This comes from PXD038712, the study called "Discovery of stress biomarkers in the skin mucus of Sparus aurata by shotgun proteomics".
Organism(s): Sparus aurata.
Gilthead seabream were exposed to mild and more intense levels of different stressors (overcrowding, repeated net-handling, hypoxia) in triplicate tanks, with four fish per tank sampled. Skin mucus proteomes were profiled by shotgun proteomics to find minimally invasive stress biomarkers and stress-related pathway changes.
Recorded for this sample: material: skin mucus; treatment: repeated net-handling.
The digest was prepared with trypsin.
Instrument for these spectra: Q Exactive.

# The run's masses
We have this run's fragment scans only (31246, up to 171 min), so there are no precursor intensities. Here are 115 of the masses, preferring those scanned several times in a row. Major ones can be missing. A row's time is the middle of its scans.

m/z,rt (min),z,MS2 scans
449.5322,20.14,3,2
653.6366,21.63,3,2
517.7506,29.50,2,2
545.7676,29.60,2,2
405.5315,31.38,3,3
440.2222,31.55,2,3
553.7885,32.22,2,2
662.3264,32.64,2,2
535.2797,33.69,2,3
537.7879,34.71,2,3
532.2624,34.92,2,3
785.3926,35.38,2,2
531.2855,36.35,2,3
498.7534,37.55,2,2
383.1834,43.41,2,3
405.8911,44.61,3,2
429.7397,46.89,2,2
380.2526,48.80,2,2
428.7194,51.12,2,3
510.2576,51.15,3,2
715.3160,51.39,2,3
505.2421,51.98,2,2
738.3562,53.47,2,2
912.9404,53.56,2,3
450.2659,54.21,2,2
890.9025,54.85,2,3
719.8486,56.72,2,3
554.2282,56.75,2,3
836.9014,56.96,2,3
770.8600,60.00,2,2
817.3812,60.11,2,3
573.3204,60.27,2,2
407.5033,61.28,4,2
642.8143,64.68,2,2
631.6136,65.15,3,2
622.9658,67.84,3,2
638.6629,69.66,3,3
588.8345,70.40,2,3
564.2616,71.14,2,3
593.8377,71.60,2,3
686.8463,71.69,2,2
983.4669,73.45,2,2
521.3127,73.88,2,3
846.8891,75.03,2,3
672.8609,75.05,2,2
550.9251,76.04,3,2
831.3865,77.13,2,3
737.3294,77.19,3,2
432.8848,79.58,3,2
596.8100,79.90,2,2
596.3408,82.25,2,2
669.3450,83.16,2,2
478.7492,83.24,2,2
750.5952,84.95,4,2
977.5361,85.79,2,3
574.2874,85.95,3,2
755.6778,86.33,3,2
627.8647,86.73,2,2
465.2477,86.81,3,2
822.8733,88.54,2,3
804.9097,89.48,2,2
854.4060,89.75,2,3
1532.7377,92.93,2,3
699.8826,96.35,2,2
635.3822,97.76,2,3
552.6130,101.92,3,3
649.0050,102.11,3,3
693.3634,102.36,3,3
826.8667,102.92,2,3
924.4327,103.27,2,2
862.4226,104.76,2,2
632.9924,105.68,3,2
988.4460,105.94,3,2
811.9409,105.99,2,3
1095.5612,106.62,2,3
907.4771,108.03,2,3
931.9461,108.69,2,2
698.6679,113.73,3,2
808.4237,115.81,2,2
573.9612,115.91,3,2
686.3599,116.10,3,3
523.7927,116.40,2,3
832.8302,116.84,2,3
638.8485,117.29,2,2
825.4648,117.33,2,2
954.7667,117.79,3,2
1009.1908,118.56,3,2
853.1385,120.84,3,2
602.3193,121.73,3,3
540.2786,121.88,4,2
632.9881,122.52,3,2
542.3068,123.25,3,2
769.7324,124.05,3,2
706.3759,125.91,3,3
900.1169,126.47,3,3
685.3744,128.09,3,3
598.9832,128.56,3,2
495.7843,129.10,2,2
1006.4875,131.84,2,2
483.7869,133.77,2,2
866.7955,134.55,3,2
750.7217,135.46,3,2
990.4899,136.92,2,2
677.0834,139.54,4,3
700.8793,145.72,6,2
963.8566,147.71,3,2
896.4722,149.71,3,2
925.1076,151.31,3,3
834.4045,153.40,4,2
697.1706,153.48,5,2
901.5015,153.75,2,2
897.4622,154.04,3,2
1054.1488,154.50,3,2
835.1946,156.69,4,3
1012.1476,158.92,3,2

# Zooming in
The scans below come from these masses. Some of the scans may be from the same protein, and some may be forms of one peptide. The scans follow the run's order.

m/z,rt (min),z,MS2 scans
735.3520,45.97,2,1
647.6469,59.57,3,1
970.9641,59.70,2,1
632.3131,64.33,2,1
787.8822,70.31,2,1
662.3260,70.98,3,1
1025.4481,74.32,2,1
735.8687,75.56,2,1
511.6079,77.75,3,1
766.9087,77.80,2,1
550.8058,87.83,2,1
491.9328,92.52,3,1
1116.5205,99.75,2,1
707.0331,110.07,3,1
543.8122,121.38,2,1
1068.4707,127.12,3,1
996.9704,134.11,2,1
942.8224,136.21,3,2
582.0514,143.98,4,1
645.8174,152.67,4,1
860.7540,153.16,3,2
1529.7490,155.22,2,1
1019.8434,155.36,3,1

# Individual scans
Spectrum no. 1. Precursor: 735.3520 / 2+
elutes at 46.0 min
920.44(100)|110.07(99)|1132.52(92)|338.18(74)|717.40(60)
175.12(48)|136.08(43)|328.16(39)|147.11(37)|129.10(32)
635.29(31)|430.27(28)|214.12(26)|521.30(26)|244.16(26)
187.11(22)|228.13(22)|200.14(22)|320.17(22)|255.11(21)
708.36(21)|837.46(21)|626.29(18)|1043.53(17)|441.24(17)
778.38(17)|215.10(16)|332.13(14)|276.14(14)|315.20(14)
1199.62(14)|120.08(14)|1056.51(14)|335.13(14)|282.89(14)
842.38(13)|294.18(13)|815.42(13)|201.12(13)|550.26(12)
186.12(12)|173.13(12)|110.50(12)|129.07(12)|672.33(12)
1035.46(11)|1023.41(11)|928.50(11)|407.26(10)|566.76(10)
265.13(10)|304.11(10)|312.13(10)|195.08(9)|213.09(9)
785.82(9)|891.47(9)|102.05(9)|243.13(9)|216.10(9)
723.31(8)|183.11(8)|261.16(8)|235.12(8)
Fragment ions: 175.12 -> y1 +R | 430.27 -> y4 +AAL | 708.36 -> y6 +YD | 920.44 -> y8 +PD | 1035.46 -> y9 +D | 1132.52 -> y10 +P | 566.76 -> y10++ | 635.29 -> y11++ +H | 201.12 -> b2 +TV | 338.18 -> b3 +H | 550.26 -> b5 +PD | 626.29 -> y11-H2O++ | 183.11 -> b2-H2O | 320.17 -> b3-H2O | 173.13 -> a2 | 213.09 -> internal PD | 235.12 -> internal HP | 110.07 -> imm H | 136.08 -> imm Y
Putative peptide: TVHPDPDYDAALR
Reliability: firm
Protein: N-acyl-aliphatic-L-amino acid amidohydrolase (ACY1, A0A671YCV1)

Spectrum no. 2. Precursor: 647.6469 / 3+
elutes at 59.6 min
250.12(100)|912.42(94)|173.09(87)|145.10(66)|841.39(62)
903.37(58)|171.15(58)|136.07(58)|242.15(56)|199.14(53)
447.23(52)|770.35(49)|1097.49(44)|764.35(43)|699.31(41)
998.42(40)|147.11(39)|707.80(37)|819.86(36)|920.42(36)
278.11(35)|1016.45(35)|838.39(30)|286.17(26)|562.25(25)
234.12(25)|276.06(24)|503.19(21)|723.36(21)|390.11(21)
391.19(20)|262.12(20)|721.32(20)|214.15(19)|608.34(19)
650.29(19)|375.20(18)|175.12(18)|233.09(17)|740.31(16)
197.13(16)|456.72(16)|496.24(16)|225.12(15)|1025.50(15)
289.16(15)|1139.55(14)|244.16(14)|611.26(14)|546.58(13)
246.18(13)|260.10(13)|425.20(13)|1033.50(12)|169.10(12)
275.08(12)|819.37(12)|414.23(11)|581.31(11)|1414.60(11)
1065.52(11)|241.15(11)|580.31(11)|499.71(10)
Fragment ions: 175.12 -> y1 +R | 289.16 -> y2 +N | 447.23 -> y4 +GT | 562.25 -> y5 +D | 699.31 -> y6 +H | 770.35 -> y7 +A | 841.39 -> y8 +A | 912.42 -> y9 +A | 456.72 -> y9++ | 1025.50 -> y10 +I | 1139.55 -> y11 +N | 650.29 -> y12++ +C[+57.0215] | 1414.60 -> y13 +D | 707.80 -> y13++ | 764.35 -> y14++ +I | 173.09 -> b2 +TA | 286.17 -> b3 +L | 414.23 -> b4 +Q | 819.37 -> y15-H2O++ | 819.86 -> y15-NH3++ | 145.10 -> a2 | 214.15 -> internal LQ-CO | 242.15 -> internal LQ | 275.08 -> internal C[+57.0215]N | 276.06 -> internal DC[+57.0215] | 390.11 -> internal DC[+57.0215]N | 503.19 -> internal IDC[+57.0215]N
Putative peptide: TALQIDC[+57.0215]NIAAAHDGTNR
Reliability: firm
Protein: Translocase of outer mitochondrial membrane 34 (tomm34, A0A671URR4)

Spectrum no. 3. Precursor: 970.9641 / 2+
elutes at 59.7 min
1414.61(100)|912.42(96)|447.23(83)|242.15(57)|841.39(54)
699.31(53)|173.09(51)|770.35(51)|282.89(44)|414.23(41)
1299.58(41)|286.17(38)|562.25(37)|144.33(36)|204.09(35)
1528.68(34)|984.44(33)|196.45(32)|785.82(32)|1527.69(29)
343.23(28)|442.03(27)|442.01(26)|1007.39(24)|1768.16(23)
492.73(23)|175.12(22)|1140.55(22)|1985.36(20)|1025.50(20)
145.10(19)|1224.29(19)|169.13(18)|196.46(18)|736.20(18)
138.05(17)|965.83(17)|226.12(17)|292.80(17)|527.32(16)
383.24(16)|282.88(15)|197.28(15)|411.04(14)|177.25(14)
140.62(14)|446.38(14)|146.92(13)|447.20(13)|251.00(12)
The same neutral mass as scan 2, in a different charge state and at about the same time. The peaks in common include scan 2's y4, y5, y6, y7, y8, y9, y10 and y13.
Fragment ions: 175.12 -> y1 +R | 447.23 -> y4 +GTN | 562.25 -> y5 +D | 699.31 -> y6 +H | 770.35 -> y7 +A | 841.39 -> y8 +A | 912.42 -> y9 +A | 1025.50 -> y10 +I | 1299.58 -> y12 +C[+57.0215]N | 1414.61 -> y13 +D | 1527.69 -> y14 +I | 173.09 -> b2 +TA | 286.17 -> b3 +L | 414.23 -> b4 +Q | 527.32 -> b5 +I | 145.10 -> a2 | 242.15 -> internal LQ | 1528.68 -> y14 iso1
Putative peptide: TALQIDC[+57.0215]NIAAAHDGTNR
Reliability: firm
Protein: Translocase of outer mitochondrial membrane 34 (tomm34, A0A671URR4)

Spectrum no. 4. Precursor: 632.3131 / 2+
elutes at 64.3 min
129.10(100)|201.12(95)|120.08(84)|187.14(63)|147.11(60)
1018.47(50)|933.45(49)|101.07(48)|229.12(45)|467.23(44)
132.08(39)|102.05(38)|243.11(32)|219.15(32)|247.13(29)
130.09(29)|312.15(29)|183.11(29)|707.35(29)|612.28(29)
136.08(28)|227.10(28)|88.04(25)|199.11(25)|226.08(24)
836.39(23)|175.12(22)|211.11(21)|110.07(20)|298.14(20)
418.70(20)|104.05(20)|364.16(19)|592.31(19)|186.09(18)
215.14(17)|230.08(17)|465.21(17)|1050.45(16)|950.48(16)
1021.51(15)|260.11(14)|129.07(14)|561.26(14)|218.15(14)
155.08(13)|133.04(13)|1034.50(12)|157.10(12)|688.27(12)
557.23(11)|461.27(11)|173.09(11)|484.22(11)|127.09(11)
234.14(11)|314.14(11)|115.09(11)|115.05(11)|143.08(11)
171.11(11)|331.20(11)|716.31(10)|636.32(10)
Fragment ions: 147.11 -> y1 +K | 636.32 -> y5 | 707.35 -> y6 +A | 836.39 -> y7 +E | 418.70 -> y7++ | 933.45 -> y8 +P | 467.23 -> y8++ | 1034.50 -> y9 +T | 229.12 -> b2 +EV | 129.10 -> y1-H2O | 130.09 -> y1-NH3 | 211.11 -> b2-H2O | 312.15 -> b3-H2O | 102.05 -> a1 | 201.12 -> a2 | 298.14 -> internal PEA | 557.23 -> internal PEAMQ | 688.27 -> internal PEAMQM | 101.07 -> imm Q | 104.05 -> imm M
Putative peptide: EVTPEAMQMVK with an M+1 precursor
Reliability: good
Protein: PurE domain-containing protein (PAICS, A0A671TYT7)

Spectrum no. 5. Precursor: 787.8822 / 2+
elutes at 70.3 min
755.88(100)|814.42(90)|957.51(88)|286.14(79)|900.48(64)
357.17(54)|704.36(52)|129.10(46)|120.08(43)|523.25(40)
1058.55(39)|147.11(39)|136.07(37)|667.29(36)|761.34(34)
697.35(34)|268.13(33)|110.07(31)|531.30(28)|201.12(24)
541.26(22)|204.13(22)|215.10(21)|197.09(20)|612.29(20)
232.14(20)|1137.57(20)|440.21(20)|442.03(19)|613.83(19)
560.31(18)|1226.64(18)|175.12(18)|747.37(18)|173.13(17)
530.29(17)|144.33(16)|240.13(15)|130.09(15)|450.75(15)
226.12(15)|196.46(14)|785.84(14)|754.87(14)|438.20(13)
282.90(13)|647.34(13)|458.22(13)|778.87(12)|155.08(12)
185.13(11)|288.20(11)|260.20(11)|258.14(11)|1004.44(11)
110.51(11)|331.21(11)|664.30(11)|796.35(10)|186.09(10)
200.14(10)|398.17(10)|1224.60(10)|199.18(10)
Fragment ions: 147.11 -> y1 +K | 204.13 -> y2 +G | 438.20 -> y4 +SM[+15.9949] | 664.30 -> y6 +PE | 761.34 -> y7 +P | 531.30 -> b4 | 814.42 -> b7 +PGE | 1137.57 -> b10 +PPE | 1224.60 -> b11 +S | 129.10 -> y1-H2O | 130.09 -> y1-NH3 | 697.35 -> y7-CH4SO | 755.88 -> precursor-CH4SO++ | 778.87 -> precursor-H2O++ | 120.08 -> imm F
Putative peptide: RFNLPGEPPESM[+15.9949]GK
Reliability: firm
Protein: Rab GDP dissociation inhibitor (GDI2, A0A671WSN2)

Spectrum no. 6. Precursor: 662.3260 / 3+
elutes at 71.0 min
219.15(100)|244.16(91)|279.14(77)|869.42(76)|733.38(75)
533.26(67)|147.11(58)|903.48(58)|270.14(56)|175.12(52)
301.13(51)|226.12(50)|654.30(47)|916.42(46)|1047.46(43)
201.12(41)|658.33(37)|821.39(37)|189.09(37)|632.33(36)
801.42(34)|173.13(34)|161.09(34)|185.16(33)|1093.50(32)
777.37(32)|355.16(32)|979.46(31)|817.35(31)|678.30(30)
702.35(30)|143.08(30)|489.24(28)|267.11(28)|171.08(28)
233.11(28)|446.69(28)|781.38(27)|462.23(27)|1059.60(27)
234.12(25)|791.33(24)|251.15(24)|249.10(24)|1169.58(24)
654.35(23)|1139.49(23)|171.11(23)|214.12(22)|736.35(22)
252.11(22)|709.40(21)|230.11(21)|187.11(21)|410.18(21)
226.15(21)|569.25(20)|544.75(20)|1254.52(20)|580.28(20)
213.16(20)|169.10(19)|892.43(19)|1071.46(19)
Fragment ions: 147.11 -> y1 +K | 244.16 -> y2 +P | 702.35 -> y6 | 801.42 -> y7 +V | 301.13 -> b2 +YH | 1071.46 -> b9 | 226.15 -> y2-H2O
Putative peptide: YHNNSQVNNIVHSSFPK
Reliability: good
Not ruled out: FVPQEVDHEGITVAATDR with an M+1 precursor (speculative)
Protein: WASP like actin nucleation promoting factor (WASL, A0A671Z227)
Probably mixed in: STVISEHTVNPTEDC[+57.0215]SAYSHTWK, charge 4, m/z 663.05; its peaks: 189.09 -> b2 | 658.33 -> y5 | 821.39 -> y6 | 892.43 -> y7 | 979.46 -> y8 | 1139.49 -> y9 | 1254.52 -> y10

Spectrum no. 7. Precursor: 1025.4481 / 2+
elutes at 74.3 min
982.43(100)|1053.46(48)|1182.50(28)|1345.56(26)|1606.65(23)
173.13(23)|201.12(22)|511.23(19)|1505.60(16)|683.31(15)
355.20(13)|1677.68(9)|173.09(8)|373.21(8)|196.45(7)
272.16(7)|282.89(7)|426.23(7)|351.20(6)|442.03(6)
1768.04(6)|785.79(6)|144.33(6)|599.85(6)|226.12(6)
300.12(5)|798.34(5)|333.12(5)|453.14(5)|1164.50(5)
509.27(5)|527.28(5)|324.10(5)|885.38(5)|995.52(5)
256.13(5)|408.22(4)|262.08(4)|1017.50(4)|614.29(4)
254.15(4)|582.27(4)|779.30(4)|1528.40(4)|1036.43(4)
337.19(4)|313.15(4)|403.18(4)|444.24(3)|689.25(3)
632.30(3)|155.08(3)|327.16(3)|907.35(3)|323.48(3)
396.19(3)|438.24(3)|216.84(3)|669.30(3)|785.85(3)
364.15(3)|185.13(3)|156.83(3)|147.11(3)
Fragment ions: 147.11 -> y1 +K | 351.20 -> y3 +GF | 511.23 -> y4 +C[+57.0215] | 582.27 -> y5 +A | 683.31 -> y6 +T | 798.34 -> y7 +D | 885.38 -> y8 +S | 982.43 -> y9 +P | 1053.46 -> y10 +A | 1182.50 -> y11 +E | 1345.56 -> y12 +Y | 1505.60 -> y13 +C[+57.0215] | 1606.65 -> y14 +T | 1677.68 -> y15 +A | 201.12 -> b2 +SI | 272.16 -> b3 +A | 373.21 -> b4 +T | 444.24 -> b5 +A | 1164.50 -> y11-H2O | 254.15 -> b3-H2O | 355.20 -> b4-H2O | 426.23 -> b5-H2O | 527.28 -> b6-H2O | 173.13 -> a2 | 155.08 -> internal AT-H2O | 173.09 -> internal AT | 185.13 -> internal IA | 256.13 -> internal APS | 262.08 -> internal TC[+57.0215] | 300.12 -> internal PSD | 324.10 -> internal C[+57.0215]Y | 333.12 -> internal ATC[+57.0215] | 364.15 -> internal YEA | 453.14 -> internal C[+57.0215]YE
Putative peptide: SIATATC[+57.0215]YEAPSDTAC[+57.0215]GFK
Reliability: firm
Protein: trypsin (LOC115589972, A0A671UGD5)

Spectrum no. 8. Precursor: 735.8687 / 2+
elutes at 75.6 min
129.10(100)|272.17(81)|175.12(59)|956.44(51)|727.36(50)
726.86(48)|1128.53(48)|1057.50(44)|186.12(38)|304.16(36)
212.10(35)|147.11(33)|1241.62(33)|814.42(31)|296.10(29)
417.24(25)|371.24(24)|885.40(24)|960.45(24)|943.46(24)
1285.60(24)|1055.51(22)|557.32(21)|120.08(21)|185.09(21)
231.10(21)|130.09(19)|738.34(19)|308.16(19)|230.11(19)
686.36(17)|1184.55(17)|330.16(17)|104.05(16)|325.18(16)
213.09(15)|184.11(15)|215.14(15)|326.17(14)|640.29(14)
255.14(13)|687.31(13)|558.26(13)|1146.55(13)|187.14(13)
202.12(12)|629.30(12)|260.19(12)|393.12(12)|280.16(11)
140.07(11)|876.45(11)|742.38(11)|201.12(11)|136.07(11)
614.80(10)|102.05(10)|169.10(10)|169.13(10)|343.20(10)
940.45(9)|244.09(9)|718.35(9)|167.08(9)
Fragment ions: 175.12 -> y1 +R | 272.17 -> y2 +P | 371.24 -> y3 +V | 557.32 -> y4 +W | 686.36 -> y5 +E | 814.42 -> y6 +Q | 943.46 -> y7 +E | 1057.50 -> y8 +N | 1128.53 -> y9 +A | 1241.62 -> y10 +L | 230.11 -> b2 +QT | 343.20 -> b3 +L | 255.14 -> y2-NH3 | 212.10 -> b2-H2O | 213.09 -> b2-NH3 | 325.18 -> b3-H2O | 326.17 -> b3-NH3 | 640.29 -> b6-NH3 | 202.12 -> a2 | 726.86 -> precursor-H2O++ | 187.14 -> internal TL-CO | 215.14 -> internal TL | 244.09 -> internal NE | 102.05 -> imm E | 727.36 -> precursor-H2O++ iso1
Putative peptide: QTLANEQEWVPR
Reliability: firm
Protein: trypsin (LOC115589972, A0A671UGD5)

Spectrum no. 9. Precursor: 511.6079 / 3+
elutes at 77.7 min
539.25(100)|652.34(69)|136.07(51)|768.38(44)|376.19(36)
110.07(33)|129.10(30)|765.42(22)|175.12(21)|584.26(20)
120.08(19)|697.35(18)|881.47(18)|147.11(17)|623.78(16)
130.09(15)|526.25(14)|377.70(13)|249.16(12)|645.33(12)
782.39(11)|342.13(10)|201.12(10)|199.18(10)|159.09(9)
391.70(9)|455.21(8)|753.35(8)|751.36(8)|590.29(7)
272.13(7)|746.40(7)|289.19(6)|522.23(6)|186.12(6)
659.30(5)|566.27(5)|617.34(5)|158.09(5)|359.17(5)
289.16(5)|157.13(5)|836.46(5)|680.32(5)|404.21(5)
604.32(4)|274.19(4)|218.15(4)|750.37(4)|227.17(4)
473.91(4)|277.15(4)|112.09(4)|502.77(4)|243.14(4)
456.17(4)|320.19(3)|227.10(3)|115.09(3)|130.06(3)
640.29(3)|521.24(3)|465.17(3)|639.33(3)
Fragment ions: 175.12 -> y1 +R | 289.16 -> y2 +N | 376.19 -> y3 +S | 539.25 -> y4 +Y | 652.34 -> y5 +L | 765.42 -> y6 +I | 836.46 -> y7 +A | 243.14 -> b2 +KN | 584.26 -> b5 +PED | 697.35 -> b6 +L | 768.38 -> b7 +A | 881.47 -> b8 +I | 158.09 -> y1-NH3 | 272.13 -> y2-NH3 | 359.17 -> y3-NH3 | 521.24 -> y4-H2O | 522.23 -> y4-NH3 | 680.32 -> b6-NH3 | 750.37 -> b7-H2O | 751.36 -> b7-NH3 | 199.18 -> internal IL-CO | 227.10 -> internal PE | 227.17 -> internal IL | 249.16 -> internal LY-CO | 277.15 -> internal LY | 342.13 -> internal PED | 455.21 -> internal PEDL | 456.17 -> internal NPED | 526.25 -> internal PEDLA | 639.33 -> internal PEDLAI | 112.09 -> imm R-NH3 | 136.07 -> imm Y
Putative peptide: KNPEDLAILYSNR
Reliability: firm
Protein: Translocase of outer mitochondrial membrane 34 (tomm34, A0A671URR4)
Probably mixed in: DIRPYHYWDAAK, charge 3, m/z 512.25; its peaks: 147.11 -> y1 | 218.15 -> y2 | 289.19 -> y3 | 404.21 -> y4 | 590.29 -> y5 | 645.33 -> b5 | 753.35 -> y6 | 782.39 -> b6

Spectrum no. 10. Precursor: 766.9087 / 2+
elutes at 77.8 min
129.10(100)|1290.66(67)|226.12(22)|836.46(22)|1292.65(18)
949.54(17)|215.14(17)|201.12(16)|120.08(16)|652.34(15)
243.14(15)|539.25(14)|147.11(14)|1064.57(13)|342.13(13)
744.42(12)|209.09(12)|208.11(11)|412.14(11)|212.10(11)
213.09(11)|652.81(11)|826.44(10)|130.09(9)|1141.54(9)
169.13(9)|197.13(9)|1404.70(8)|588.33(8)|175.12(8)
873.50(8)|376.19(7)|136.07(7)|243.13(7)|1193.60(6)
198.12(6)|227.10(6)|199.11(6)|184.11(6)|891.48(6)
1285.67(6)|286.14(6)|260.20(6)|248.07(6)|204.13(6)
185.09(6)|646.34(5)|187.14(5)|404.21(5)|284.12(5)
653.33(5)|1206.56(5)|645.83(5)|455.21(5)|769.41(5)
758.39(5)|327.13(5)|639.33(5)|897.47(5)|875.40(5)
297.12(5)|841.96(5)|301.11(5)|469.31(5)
Same neutral mass as scan 9, in a different charge state and at about the same time. The peaks in common include that scan's b2, y1, y3, y4, y5 and y7.
Fragment ions: 175.12 -> y1 +R | 376.19 -> y3 +SN | 539.25 -> y4 +Y | 652.34 -> y5 +L | 836.46 -> y7 +AI | 949.54 -> y8 +L | 1064.57 -> y9 +D | 1193.60 -> y10 +E | 1290.66 -> y11 +P | 645.83 -> y11++ | 1404.70 -> y12 +N | 243.14 -> b2 +KN | 226.12 -> b2-NH3 | 758.39 -> precursor-NH3++ | 342.13 -> internal PED | 455.21 -> internal PEDL | 639.33 -> internal PEDLAI | 136.07 -> imm Y | 646.34 -> y11++ iso1
Putative peptide: KNPEDLAILYSNR
Reliability: firm
Protein: Translocase of outer mitochondrial membrane 34 (tomm34, A0A671URR4)
Probably mixed in: IEDGNDFGVAIQEK, charge 2, m/z 767.88; its peaks: 147.11 -> y1 | 243.13 -> b2 | 404.21 -> y3 | 588.33 -> y5 | 744.42 -> y7 | 891.48 -> y8

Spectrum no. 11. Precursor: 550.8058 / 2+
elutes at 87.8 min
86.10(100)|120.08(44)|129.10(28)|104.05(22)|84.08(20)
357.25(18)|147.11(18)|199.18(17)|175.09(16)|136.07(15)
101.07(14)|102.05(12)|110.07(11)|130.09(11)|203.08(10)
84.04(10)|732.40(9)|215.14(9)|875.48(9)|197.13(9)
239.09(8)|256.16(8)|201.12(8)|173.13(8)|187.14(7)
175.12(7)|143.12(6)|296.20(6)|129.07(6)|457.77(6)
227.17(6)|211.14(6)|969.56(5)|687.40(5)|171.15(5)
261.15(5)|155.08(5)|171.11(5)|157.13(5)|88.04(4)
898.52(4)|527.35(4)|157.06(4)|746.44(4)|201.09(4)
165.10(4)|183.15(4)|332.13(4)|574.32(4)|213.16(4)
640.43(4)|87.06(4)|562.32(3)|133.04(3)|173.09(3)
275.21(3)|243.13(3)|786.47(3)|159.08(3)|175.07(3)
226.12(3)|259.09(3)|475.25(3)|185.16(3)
Fragment ions: 147.11 -> y1 +K | 357.25 -> y3 +PI | 527.35 -> y5 +GL | 640.43 -> y6 +L | 898.52 -> y8 +EE | 969.56 -> y9 +A | 203.08 -> b2 +MA | 332.13 -> b3 +E | 129.10 -> y1-H2O | 130.09 -> y1-NH3 | 175.09 -> a2 | 84.04 -> imm E-H2O | 84.08 -> imm K-NH3 | 86.10 -> imm L/I | 102.05 -> imm E | 104.05 -> imm M
Putative peptide: MAEELGLPIK
Reliability: firm
Protein: N-acyl-aliphatic-L-amino acid amidohydrolase (ACY1, A0A671YCV1)
Probably mixed in: LTVVLVDVNK, charge 2, m/z 550.34; its peaks: 215.14 -> b2 | 261.15 -> y2 | 475.25 -> y4 | 574.32 -> y5 | 687.40 -> y6 | 786.47 -> y7

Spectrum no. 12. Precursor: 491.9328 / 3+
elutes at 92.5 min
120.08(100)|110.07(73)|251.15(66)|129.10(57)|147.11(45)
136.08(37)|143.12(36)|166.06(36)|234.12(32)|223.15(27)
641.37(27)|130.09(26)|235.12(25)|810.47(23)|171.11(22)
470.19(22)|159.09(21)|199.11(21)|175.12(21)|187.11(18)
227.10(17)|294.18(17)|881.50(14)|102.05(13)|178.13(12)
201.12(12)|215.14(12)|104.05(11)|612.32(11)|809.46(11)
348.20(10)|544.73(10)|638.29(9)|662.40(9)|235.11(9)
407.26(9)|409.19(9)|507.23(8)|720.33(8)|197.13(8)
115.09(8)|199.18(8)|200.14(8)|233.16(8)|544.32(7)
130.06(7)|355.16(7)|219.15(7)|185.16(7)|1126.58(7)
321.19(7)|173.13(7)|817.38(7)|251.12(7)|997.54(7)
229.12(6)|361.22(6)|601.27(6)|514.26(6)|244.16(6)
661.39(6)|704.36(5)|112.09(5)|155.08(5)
Fragment ions: 147.11 -> y1 +K | 294.18 -> y2 +F | 407.26 -> y3 +I | 544.32 -> y4 +H | 641.37 -> y5 +P | 321.19 -> y5++ | 997.54 -> y8 +QDL | 1126.58 -> y9 +E | 612.32 -> y10++ +P | 251.15 -> b2 +LH | 348.20 -> b3 +P | 720.33 -> b6 +EQD | 129.10 -> y1-H2O | 130.09 -> y1-NH3 | 223.15 -> a2 | 199.11 -> internal PE-CO | 201.12 -> internal DL-CO | 227.10 -> internal PE | 229.12 -> internal DL | 235.12 -> internal HP | 355.16 -> internal PEQ | 470.19 -> internal PEQD | 102.05 -> imm E | 110.07 -> imm H | 120.08 -> imm F
Putative peptide: LHPEQDLPHIFK
Reliability: firm
Protein: NLR family, CARD domain containing 3-like (nlrc3l, A0A671VG48)

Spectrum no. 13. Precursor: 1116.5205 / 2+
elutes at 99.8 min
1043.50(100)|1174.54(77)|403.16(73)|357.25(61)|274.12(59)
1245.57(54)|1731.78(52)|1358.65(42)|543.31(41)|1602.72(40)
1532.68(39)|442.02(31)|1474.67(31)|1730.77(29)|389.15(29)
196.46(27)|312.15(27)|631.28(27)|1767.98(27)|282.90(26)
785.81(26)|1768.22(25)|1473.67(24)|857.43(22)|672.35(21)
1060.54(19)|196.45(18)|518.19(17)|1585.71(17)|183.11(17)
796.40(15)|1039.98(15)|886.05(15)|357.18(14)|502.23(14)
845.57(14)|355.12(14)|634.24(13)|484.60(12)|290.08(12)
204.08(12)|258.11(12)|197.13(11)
Fragment ions: 357.25 -> y3 +PLK | 543.31 -> y5 +GE | 672.35 -> y6 +E | 857.43 -> y8 +NA | 1043.50 -> y10 +GE | 1174.54 -> y11 +M | 1245.57 -> y12 +A | 1358.65 -> y13 +L | 1473.67 -> y14 +D | 1730.77 -> y16 +EQ | 274.12 -> b2 +LC[+57.0215] | 403.16 -> b3 +E | 502.23 -> b4 +V | 631.28 -> b5 +E | 258.11 -> internal EQ | 290.08 -> internal C[+57.0215]E | 357.18 -> internal VEQ | 389.15 -> internal C[+57.0215]EV | 518.19 -> internal C[+57.0215]EVE | 1474.67 -> y14 iso1 | 1731.78 -> y16 iso1
Putative peptide: LC[+57.0215]EVEQDLAMGENAEGEPLK
Reliability: good
Protein: Syntaxin binding protein 2 (STXBP2, A0A671X9Q9)

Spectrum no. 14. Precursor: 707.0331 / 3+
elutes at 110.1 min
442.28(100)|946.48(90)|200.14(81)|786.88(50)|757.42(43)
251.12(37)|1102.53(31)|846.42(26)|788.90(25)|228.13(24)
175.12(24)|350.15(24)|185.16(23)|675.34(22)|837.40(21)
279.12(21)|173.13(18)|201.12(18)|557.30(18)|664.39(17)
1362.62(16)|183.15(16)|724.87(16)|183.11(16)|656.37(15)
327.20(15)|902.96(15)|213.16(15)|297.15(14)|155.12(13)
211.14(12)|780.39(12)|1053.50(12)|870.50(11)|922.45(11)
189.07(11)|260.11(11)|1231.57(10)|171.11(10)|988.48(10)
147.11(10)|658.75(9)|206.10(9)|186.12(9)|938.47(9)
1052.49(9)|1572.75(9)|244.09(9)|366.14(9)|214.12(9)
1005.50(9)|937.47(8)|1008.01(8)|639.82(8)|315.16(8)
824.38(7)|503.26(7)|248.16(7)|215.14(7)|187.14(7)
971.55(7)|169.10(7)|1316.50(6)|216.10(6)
Fragment ions: 175.12 -> y1 +R | 664.39 -> y5 | 1005.50 -> y8 +PED | 503.26 -> y8++ | 639.82 -> y11++ +SSV | 675.34 -> y12++ +A | 724.87 -> y13++ +V | 788.90 -> y14++ +Q | 846.42 -> y15++ +D | 902.96 -> y16++ +L | 946.48 -> y17++ +S | 228.13 -> b2 +NI | 315.16 -> b3 +S | 988.48 -> y8-NH3 | 780.39 -> y14-NH3++ | 937.47 -> y17-H2O++ | 297.15 -> b3-H2O | 200.14 -> a2
Putative peptide: NISLDQVASSVPEDYIGRR
Reliability: firm
Protein: LLGL scribble cell polarity complex component 2 (LLGL2, A0A671VEE8)
Probably mixed in: MFAVTPLMEPVERDEETK, charge 3, m/z 708.01; its peaks: 147.11 -> y1 | 248.16 -> y2 | 279.12 -> b2 | 350.15 -> b3 | 1102.53 -> y9 | 1231.57 -> y10 | 1362.62 -> y11 | 1572.75 -> y13

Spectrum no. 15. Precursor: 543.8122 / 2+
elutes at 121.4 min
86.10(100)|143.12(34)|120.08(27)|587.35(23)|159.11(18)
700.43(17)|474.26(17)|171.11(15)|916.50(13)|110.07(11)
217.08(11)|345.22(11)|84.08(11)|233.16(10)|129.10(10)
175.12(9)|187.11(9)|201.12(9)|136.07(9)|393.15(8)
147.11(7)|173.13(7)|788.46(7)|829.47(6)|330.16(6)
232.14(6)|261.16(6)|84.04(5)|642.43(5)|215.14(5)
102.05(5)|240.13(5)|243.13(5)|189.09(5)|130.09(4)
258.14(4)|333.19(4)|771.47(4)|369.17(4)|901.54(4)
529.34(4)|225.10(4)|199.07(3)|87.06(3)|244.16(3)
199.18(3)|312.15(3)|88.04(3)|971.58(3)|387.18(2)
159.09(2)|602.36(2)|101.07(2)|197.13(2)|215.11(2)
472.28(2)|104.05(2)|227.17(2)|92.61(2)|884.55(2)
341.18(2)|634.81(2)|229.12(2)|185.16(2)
Fragment ions: 175.12 -> y1 +R | 232.14 -> y2 +G | 345.22 -> y3 +I | 474.26 -> y4 +E | 587.35 -> y5 +L | 700.43 -> y6 +L | 829.47 -> y7 +E | 916.50 -> y8 +S | 171.11 -> b2 +GL | 258.14 -> b3 +S | 387.18 -> b4 +E | 215.11 -> y2-NH3 | 240.13 -> b3-H2O | 369.17 -> b4-H2O | 143.12 -> a2 | 189.09 -> internal SE-CO | 199.07 -> internal SE-H2O | 199.18 -> internal LL-CO | 215.14 -> internal EL-CO | 217.08 -> internal SE | 227.17 -> internal LL | 243.13 -> internal EL | 312.15 -> internal LSE-H2O | 330.16 -> internal LSE | 84.04 -> imm E-H2O | 86.10 -> imm L/I | 102.05 -> imm E
Putative peptide: GLSELLEIGR
Reliability: firm
Protein: LLGL scribble cell polarity complex component 2 (LLGL2, A0A671VEE8)
Probably mixed in: LSLEIQILR, charge 2, m/z 542.84; its peaks: 201.12 -> b2 | 529.34 -> y4 | 642.43 -> y5 | 771.47 -> y6 | 884.55 -> y7 | 971.58 -> y8

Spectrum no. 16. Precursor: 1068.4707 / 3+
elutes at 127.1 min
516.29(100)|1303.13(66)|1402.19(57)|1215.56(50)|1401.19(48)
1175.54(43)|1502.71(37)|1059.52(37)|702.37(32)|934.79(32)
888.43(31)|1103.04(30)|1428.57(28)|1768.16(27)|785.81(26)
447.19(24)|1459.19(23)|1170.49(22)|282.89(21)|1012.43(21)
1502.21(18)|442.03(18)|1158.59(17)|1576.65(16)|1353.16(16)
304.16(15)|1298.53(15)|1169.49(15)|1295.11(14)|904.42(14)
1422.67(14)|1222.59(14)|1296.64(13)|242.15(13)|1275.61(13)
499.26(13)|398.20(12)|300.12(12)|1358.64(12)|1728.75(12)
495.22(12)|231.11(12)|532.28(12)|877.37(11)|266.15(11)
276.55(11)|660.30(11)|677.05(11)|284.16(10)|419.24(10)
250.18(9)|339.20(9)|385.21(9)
Fragment ions: 419.24 -> y3 +PFR | 516.29 -> y4 +P | 702.37 -> y5 +W | 888.43 -> y7 +GE | 1175.54 -> y10 +GTE | 1215.56 -> b12 | 499.26 -> y4-NH3 | 284.16 -> b3-H2O
Putative peptide: LSTAGVFHTDADPNDNMNQGTEGEWPPFR
Reliability: tentative
Protein: LLGL scribble cell polarity complex component 2 (LLGL2, A0A671VEE8), if the peptide is right

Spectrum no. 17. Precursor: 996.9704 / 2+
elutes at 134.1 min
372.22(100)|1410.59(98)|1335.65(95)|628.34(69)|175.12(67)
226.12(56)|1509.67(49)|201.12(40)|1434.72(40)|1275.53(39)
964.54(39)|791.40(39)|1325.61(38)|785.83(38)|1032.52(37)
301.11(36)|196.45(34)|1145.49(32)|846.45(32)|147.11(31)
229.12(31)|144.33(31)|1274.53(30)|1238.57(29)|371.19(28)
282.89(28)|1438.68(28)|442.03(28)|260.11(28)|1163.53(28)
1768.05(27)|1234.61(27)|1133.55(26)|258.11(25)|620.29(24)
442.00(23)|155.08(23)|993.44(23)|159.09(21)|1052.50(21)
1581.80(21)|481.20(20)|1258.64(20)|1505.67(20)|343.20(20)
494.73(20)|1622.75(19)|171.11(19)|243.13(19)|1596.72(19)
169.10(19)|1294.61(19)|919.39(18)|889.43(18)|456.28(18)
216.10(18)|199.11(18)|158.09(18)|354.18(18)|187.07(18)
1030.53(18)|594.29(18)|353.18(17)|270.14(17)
Fragment ions: 175.12 -> y1 +R | 846.45 -> y7 | 1163.53 -> y10 +SDD | 1410.59 -> y12 +SC[+57.0215] | 1509.67 -> y13 +V | 1622.75 -> y14 +L | 258.11 -> b3 +EAG | 371.19 -> b4 +L | 158.09 -> y1-NH3 | 353.18 -> b4-H2O | 343.20 -> a4 | 159.09 -> imm W
Putative peptide: EAGLLVSC[+57.0215]SDDGDISIWR
Reliability: good
Protein: Probable cytosolic iron-sulfur protein assembly protein CIAO1 (CIAO1, A0A671XZ00)

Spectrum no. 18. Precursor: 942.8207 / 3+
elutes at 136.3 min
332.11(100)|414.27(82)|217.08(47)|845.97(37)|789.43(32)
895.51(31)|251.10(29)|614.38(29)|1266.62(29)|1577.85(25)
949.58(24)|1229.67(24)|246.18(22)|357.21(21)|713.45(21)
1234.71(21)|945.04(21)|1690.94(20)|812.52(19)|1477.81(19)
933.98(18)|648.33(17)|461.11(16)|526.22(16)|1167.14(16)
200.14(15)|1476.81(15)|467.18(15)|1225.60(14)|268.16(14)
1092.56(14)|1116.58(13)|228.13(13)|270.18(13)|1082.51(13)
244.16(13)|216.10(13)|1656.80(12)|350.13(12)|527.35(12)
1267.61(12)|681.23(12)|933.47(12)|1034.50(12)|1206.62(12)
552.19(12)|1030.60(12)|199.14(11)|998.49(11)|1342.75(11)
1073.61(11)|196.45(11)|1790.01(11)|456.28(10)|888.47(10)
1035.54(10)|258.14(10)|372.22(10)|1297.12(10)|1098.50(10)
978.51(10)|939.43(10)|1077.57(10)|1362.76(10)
Fragment ions: 246.18 -> y2 +VK | 414.27 -> y4 +PA | 527.35 -> y5 +L | 614.38 -> y6 +S | 713.45 -> y7 +V | 812.52 -> y8 +V | 949.58 -> y9 +H | 1234.71 -> y12 +GDL | 1362.76 -> y13 +Q | 1476.81 -> y14 +N | 1577.85 -> y15 +T | 789.43 -> y15++ | 1690.94 -> y16 +L | 845.97 -> y16++ | 1790.01 -> y17 +V | 895.51 -> y17++ | 945.04 -> y18++ +V | 1073.61 -> y21++ +SGL | 217.08 -> b2 +SE | 332.11 -> b3 +D | 552.19 -> b5 +YG | 681.23 -> b6 +E | 199.14 -> internal VV | 216.10 -> internal TN | 258.14 -> internal SGL | 268.16 -> internal PAV | 270.18 -> internal GLV | 350.13 -> internal YGE | 357.21 -> internal SGLV | 1477.81 -> y14 iso1
Putative peptide: SEDYGESGLVVLTNQGDLHVVSLPAVK
Reliability: firm
Protein: LLGL scribble cell polarity complex component 2 (LLGL2, A0A671VEE8)

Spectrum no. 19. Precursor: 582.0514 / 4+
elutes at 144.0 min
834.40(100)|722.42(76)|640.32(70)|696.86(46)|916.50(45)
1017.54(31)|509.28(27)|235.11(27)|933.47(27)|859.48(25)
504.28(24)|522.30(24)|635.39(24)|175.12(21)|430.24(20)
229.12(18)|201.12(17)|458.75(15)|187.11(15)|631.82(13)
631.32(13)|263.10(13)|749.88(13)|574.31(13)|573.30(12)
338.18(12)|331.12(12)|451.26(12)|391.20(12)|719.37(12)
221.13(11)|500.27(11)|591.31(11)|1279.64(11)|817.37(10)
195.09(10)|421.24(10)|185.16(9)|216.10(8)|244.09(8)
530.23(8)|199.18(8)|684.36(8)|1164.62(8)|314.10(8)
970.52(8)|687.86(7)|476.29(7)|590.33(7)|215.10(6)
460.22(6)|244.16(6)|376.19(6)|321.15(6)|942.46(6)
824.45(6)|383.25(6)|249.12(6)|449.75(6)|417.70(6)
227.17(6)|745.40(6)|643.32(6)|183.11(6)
Fragment ions: 175.12 -> y1 +R | 338.18 -> y2 +Y | 451.26 -> y3 +L | 522.30 -> y4 +A | 635.39 -> y5 +L | 722.42 -> y6 +S | 859.48 -> y7 +H | 430.24 -> y7++ | 916.50 -> y8 +G | 458.75 -> y8++ | 1017.54 -> y9 +T | 509.28 -> y9++ | 1164.62 -> y10 +F | 1279.64 -> y11 +D | 640.32 -> y11++ | 696.86 -> y12++ +I | 391.20 -> b3 +KFD | 504.28 -> b4 +L | 591.31 -> b5 +S | 719.37 -> b6 +Q | 834.40 -> b7 +D | 417.70 -> b7++ | 933.47 -> b8 +V | 321.15 -> y2-NH3 | 421.24 -> y7-H2O++ | 449.75 -> y8-H2O++ | 500.27 -> y9-H2O++ | 631.32 -> y11-H2O++ | 687.86 -> y12-H2O++ | 573.30 -> b5-H2O | 817.37 -> b7-NH3 | 476.29 -> a4 | 183.11 -> internal LS-H2O | 187.11 -> internal DV-CO | 195.09 -> internal GH | 201.12 -> internal LS | 215.10 -> internal DV | 216.10 -> internal SQ | 221.13 -> internal FT-CO | 229.12 -> internal DL | 235.11 -> internal FD-CO | 244.09 -> internal QD | 249.12 -> internal FT | 263.10 -> internal FD | 331.12 -> internal SQD | 376.19 -> internal FDL | 631.82 -> y11-H2O++ iso1
Putative peptide: KFDLSQDVIDFTGHSLALYR
Reliability: firm
Protein: Rab GDP dissociation inhibitor (GDI2, A0A671WSN2)

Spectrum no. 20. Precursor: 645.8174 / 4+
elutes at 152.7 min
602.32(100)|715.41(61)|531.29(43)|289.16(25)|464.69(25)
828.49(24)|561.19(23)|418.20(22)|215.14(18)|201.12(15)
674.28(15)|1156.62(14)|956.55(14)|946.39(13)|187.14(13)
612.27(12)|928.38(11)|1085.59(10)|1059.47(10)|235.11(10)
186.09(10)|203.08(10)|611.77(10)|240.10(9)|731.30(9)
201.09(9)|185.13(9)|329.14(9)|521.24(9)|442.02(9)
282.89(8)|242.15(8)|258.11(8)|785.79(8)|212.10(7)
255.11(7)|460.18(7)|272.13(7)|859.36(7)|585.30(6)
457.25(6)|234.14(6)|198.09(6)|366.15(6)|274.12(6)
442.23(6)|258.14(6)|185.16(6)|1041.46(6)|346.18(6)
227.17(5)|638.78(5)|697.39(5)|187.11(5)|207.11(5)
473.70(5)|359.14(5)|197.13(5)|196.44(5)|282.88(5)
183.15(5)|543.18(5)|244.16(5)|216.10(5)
Fragment ions: 289.16 -> y2 +NR | 418.20 -> y3 +E | 531.29 -> y4 +L | 602.32 -> y5 +A | 715.41 -> y6 +I | 828.49 -> y7 +L | 956.55 -> y8 +Q | 1085.59 -> y9 +E | 1156.62 -> y10 +A | 212.10 -> b2 +PN | 359.14 -> b3 +M[+15.9949] | 561.19 -> b5 +SD | 674.28 -> b6 +L | 731.30 -> b7 +G | 859.36 -> b8 +Q | 946.39 -> b9 +S | 1059.47 -> b10 +L | 272.13 -> y2-NH3 | 585.30 -> y5-NH3 | 697.39 -> y6-H2O | 543.18 -> b5-H2O | 928.38 -> b9-H2O | 1041.46 -> b10-H2O | 185.13 -> internal IA | 186.09 -> internal GQ | 198.09 -> internal QS-H2O | 201.09 -> internal AE | 201.12 -> internal SL | 203.08 -> internal AM | 207.11 -> internal YA-CO | 216.10 -> internal QS | 227.17 -> internal LI | 235.11 -> internal YA | 240.10 -> internal EQ-H2O | 242.15 -> internal QL | 258.11 -> internal EQ | 274.12 -> internal AMA | 329.14 -> internal AEQ | 442.23 -> internal AEQL | 460.18 -> internal MAEQ
Putative peptide: PNM[+15.9949]SDLGQSLYAMAEQLIALENR
Reliability: good
Protein: Complement C1q-like protein 4 (LOC115589657, A0A671W0Q7)

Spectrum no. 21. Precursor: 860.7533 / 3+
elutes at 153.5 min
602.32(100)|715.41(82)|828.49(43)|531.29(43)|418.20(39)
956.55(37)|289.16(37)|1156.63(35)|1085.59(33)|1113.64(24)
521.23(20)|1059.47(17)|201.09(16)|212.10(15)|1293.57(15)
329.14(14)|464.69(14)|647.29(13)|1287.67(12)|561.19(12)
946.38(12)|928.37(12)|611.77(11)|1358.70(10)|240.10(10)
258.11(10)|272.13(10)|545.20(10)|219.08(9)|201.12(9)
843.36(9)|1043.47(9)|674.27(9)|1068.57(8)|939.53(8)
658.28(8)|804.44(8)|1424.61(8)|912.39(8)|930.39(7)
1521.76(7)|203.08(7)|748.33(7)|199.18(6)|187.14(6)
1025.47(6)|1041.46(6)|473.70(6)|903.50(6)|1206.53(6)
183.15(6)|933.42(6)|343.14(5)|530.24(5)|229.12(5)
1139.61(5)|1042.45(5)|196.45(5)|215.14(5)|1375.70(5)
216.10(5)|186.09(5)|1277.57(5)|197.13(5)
The same neutral mass as scan 20, in a different charge state. Shared peaks include that scan's y3, y4, y5, y6, y7, y8, y9 and y10.
Fragment ions: 289.16 -> y2 +NR | 418.20 -> y3 +E | 531.29 -> y4 +L | 602.32 -> y5 +A | 715.41 -> y6 +I | 828.49 -> y7 +L | 956.55 -> y8 +Q | 1085.59 -> y9 +E | 1156.63 -> y10 +A | 1287.67 -> y11 +M | 1358.70 -> y12 +A | 1521.76 -> y13 +Y | 212.10 -> b2 +PN | 561.19 -> b5 +M[+15.9949]SD | 674.27 -> b6 +L | 946.38 -> b9 +GQS | 1059.47 -> b10 +L | 1293.57 -> b12 +YA | 1424.61 -> b13 +M | 272.13 -> y2-NH3 | 939.53 -> y8-NH3 | 1139.61 -> y10-NH3 | 928.37 -> b9-H2O | 1041.46 -> b10-H2O | 1042.45 -> b10-NH3 | 186.09 -> internal GQ | 201.09 -> internal AE | 201.12 -> internal SL | 203.08 -> internal AM | 216.10 -> internal QS | 229.12 -> internal DL | 240.10 -> internal EQ-H2O | 258.11 -> internal EQ | 329.14 -> internal AEQ
Putative peptide: PNM[+15.9949]SDLGQSLYAMAEQLIALENR
Reliability: good
Protein: Complement C1q-like protein 4 (LOC115589657, A0A671W0Q7)

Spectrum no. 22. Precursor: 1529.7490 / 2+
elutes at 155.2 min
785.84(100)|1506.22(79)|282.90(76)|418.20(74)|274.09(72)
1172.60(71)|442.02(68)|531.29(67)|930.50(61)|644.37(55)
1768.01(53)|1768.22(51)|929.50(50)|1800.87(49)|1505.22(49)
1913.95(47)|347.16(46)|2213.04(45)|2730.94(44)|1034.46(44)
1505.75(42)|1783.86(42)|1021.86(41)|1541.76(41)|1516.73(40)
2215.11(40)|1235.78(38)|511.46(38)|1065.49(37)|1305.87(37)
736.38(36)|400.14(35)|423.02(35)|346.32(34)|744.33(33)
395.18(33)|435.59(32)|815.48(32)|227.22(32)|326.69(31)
Fragment ions: 347.16 -> y3 +GDR | 418.20 -> y4 +A | 531.29 -> y5 +L | 644.37 -> y6 +I | 929.50 -> y9 +GEV | 1172.60 -> y11 +GW | 1800.87 -> y16 | 1913.95 -> y17 +L | 1783.86 -> y16-NH3
Putative peptide: SANMLAQETAQLEEQLQ[+0.9840]GWGEVILAGDR
Reliability: tentative
Not ruled out: SANMLAQETAQLEEQ[+0.9840]LQGWGEVILAGDR (tentative)
Protein: ADP-ribosylation factor-like 6 interacting protein 1 (ARL6IP1, A0A671XQU7)

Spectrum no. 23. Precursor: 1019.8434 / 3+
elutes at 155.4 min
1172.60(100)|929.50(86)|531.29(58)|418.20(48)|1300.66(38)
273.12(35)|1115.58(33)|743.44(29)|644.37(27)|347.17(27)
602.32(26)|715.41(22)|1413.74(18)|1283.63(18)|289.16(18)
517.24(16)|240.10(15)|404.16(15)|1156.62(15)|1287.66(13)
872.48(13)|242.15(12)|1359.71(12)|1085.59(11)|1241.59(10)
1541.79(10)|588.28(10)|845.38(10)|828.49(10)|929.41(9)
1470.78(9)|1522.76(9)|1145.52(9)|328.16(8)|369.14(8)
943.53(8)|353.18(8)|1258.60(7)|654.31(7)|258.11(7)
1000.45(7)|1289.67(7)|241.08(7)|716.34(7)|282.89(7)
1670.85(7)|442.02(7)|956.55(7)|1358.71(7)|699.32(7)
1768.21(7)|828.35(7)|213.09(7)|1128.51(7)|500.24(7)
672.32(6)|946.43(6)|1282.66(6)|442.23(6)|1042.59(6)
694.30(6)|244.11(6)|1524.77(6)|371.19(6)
Fragment ions: 347.17 -> y3 +GDR | 418.20 -> y4 +A | 531.29 -> y5 +L | 644.37 -> y6 +I | 743.44 -> y7 +V | 872.48 -> y8 +E | 929.50 -> y9 +G | 1115.58 -> y10 +W | 1172.60 -> y11 +G | 1300.66 -> y12 +Q | 1413.74 -> y13 +L | 1541.79 -> y14 +Q | 1670.85 -> y15 +E | 273.12 -> b3 +SAN | 404.16 -> b4 +M | 517.24 -> b5 +L | 588.28 -> b6 +A | 716.34 -> b7 +Q | 845.38 -> b8 +E | 946.43 -> b9 +T | 1145.52 -> b11 +AQ | 1258.60 -> b12 +L | 1282.66 -> y12-H2O | 1283.63 -> y12-NH3 | 1524.77 -> y14-NH3 | 699.32 -> b7-NH3 | 828.35 -> b8-NH3 | 1241.59 -> b12-NH3 | 240.10 -> internal QE-H2O | 242.15 -> internal QL | 244.11 -> internal GW | 258.11 -> internal QE | 353.18 -> internal QLE-H2O | 371.19 -> internal QLE | 442.23 -> internal LAQE | 500.24 -> internal QLEE
Putative peptide: SANMLAQETAQLEEQLQGWGEVILAGDR
Reliability: good
Protein: ADP-ribosylation factor-like 6 interacting protein 1 (ARL6IP1, A0A671XQU7)

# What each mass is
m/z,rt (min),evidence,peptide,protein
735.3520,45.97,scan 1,TVHPDPDYDAALR,ACY1
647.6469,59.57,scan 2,TALQIDC[+57.0215]NIAAAHDGTNR,tomm34
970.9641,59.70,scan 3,TALQIDC[+57.0215]NIAAAHDGTNR,tomm34
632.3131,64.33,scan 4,EVTPEAMQMVK with an M+1 precursor,PAICS
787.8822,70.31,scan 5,RFNLPGEPPESM[+15.9949]GK,GDI2
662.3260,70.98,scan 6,YHNNSQVNNIVHSSFPK,WASL
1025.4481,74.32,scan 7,SIATATC[+57.0215]YEAPSDTAC[+57.0215]GFK,trypsin (A0A671UGD5)
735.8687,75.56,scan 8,QTLANEQEWVPR,trypsin (A0A671UGD5)
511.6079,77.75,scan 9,KNPEDLAILYSNR,tomm34
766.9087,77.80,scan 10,KNPEDLAILYSNR,tomm34
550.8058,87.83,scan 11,MAEELGLPIK,ACY1
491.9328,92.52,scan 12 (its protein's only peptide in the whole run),LHPEQDLPHIFK,nlrc3l (rests on one peptide)
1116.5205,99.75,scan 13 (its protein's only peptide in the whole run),LC[+57.0215]EVEQDLAMGENAEGEPLK,STXBP2 (rests on one peptide)
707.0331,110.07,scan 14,NISLDQVASSVPEDYIGRR,LLGL2
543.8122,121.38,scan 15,GLSELLEIGR,LLGL2
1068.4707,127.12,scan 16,LSTAGVFHTDADPNDNMNQGTEGEWPPFR (uncertain),"LLGL2, if the peptide is right"
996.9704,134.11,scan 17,EAGLLVSC[+57.0215]SDDGDISIWR,CIAO1
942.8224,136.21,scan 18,SEDYGESGLVVLTNQGDLHVVSLPAVK,LLGL2
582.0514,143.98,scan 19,KFDLSQDVIDFTGHSLALYR,GDI2
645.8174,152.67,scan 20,PNM[+15.9949]SDLGQSLYAMAEQLIALENR,Complement C1q-like protein 4 (A0A671W0Q7)
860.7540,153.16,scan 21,PNM[+15.9949]SDLGQSLYAMAEQLIALENR,Complement C1q-like protein 4 (A0A671W0Q7)
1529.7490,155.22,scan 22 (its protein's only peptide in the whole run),SANMLAQETAQLEEQLQ[+0.9840]GWGEVILAGDR (uncertain),ARL6IP1 (rests on one peptide)
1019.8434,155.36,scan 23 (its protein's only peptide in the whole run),SANMLAQETAQLEEQLQGWGEVILAGDR,ARL6IP1 (rests on one peptide)

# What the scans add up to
- Scans 1 and 11: 2 peptides of N-acyl-aliphatic-L-amino acid amidohydrolase (ACY1, A0A671YCV1). These scans cover residues 106-118 and 123-132 of its 490 residues.
- Scans 2, 3, 9 and 10: 2 peptides of Translocase of outer mitochondrial membrane 34 (tomm34, A0A671URR4). These scans cover residues 52-64 and 117-134 of its 316 residues.
- Scans 5 and 19: 2 peptides of Rab GDP dissociation inhibitor (GDI2, A0A671WSN2). These scans cover residues 55-68 and 174-193 of its 446 residues.
- Scans 7 and 8: 2 peptides of trypsin (LOC115589972, A0A671UGD5). These scans cover residues 348-366 and 432-443 of its 738 residues.
- Scans 14, 15 and 18: 3 peptides of LLGL scribble cell polarity complex component 2 (LLGL2, A0A671VEE8). These scans cover residues 104-113, 165-183 and 868-894 of its 1013 residues. Scan 16 may belong here too.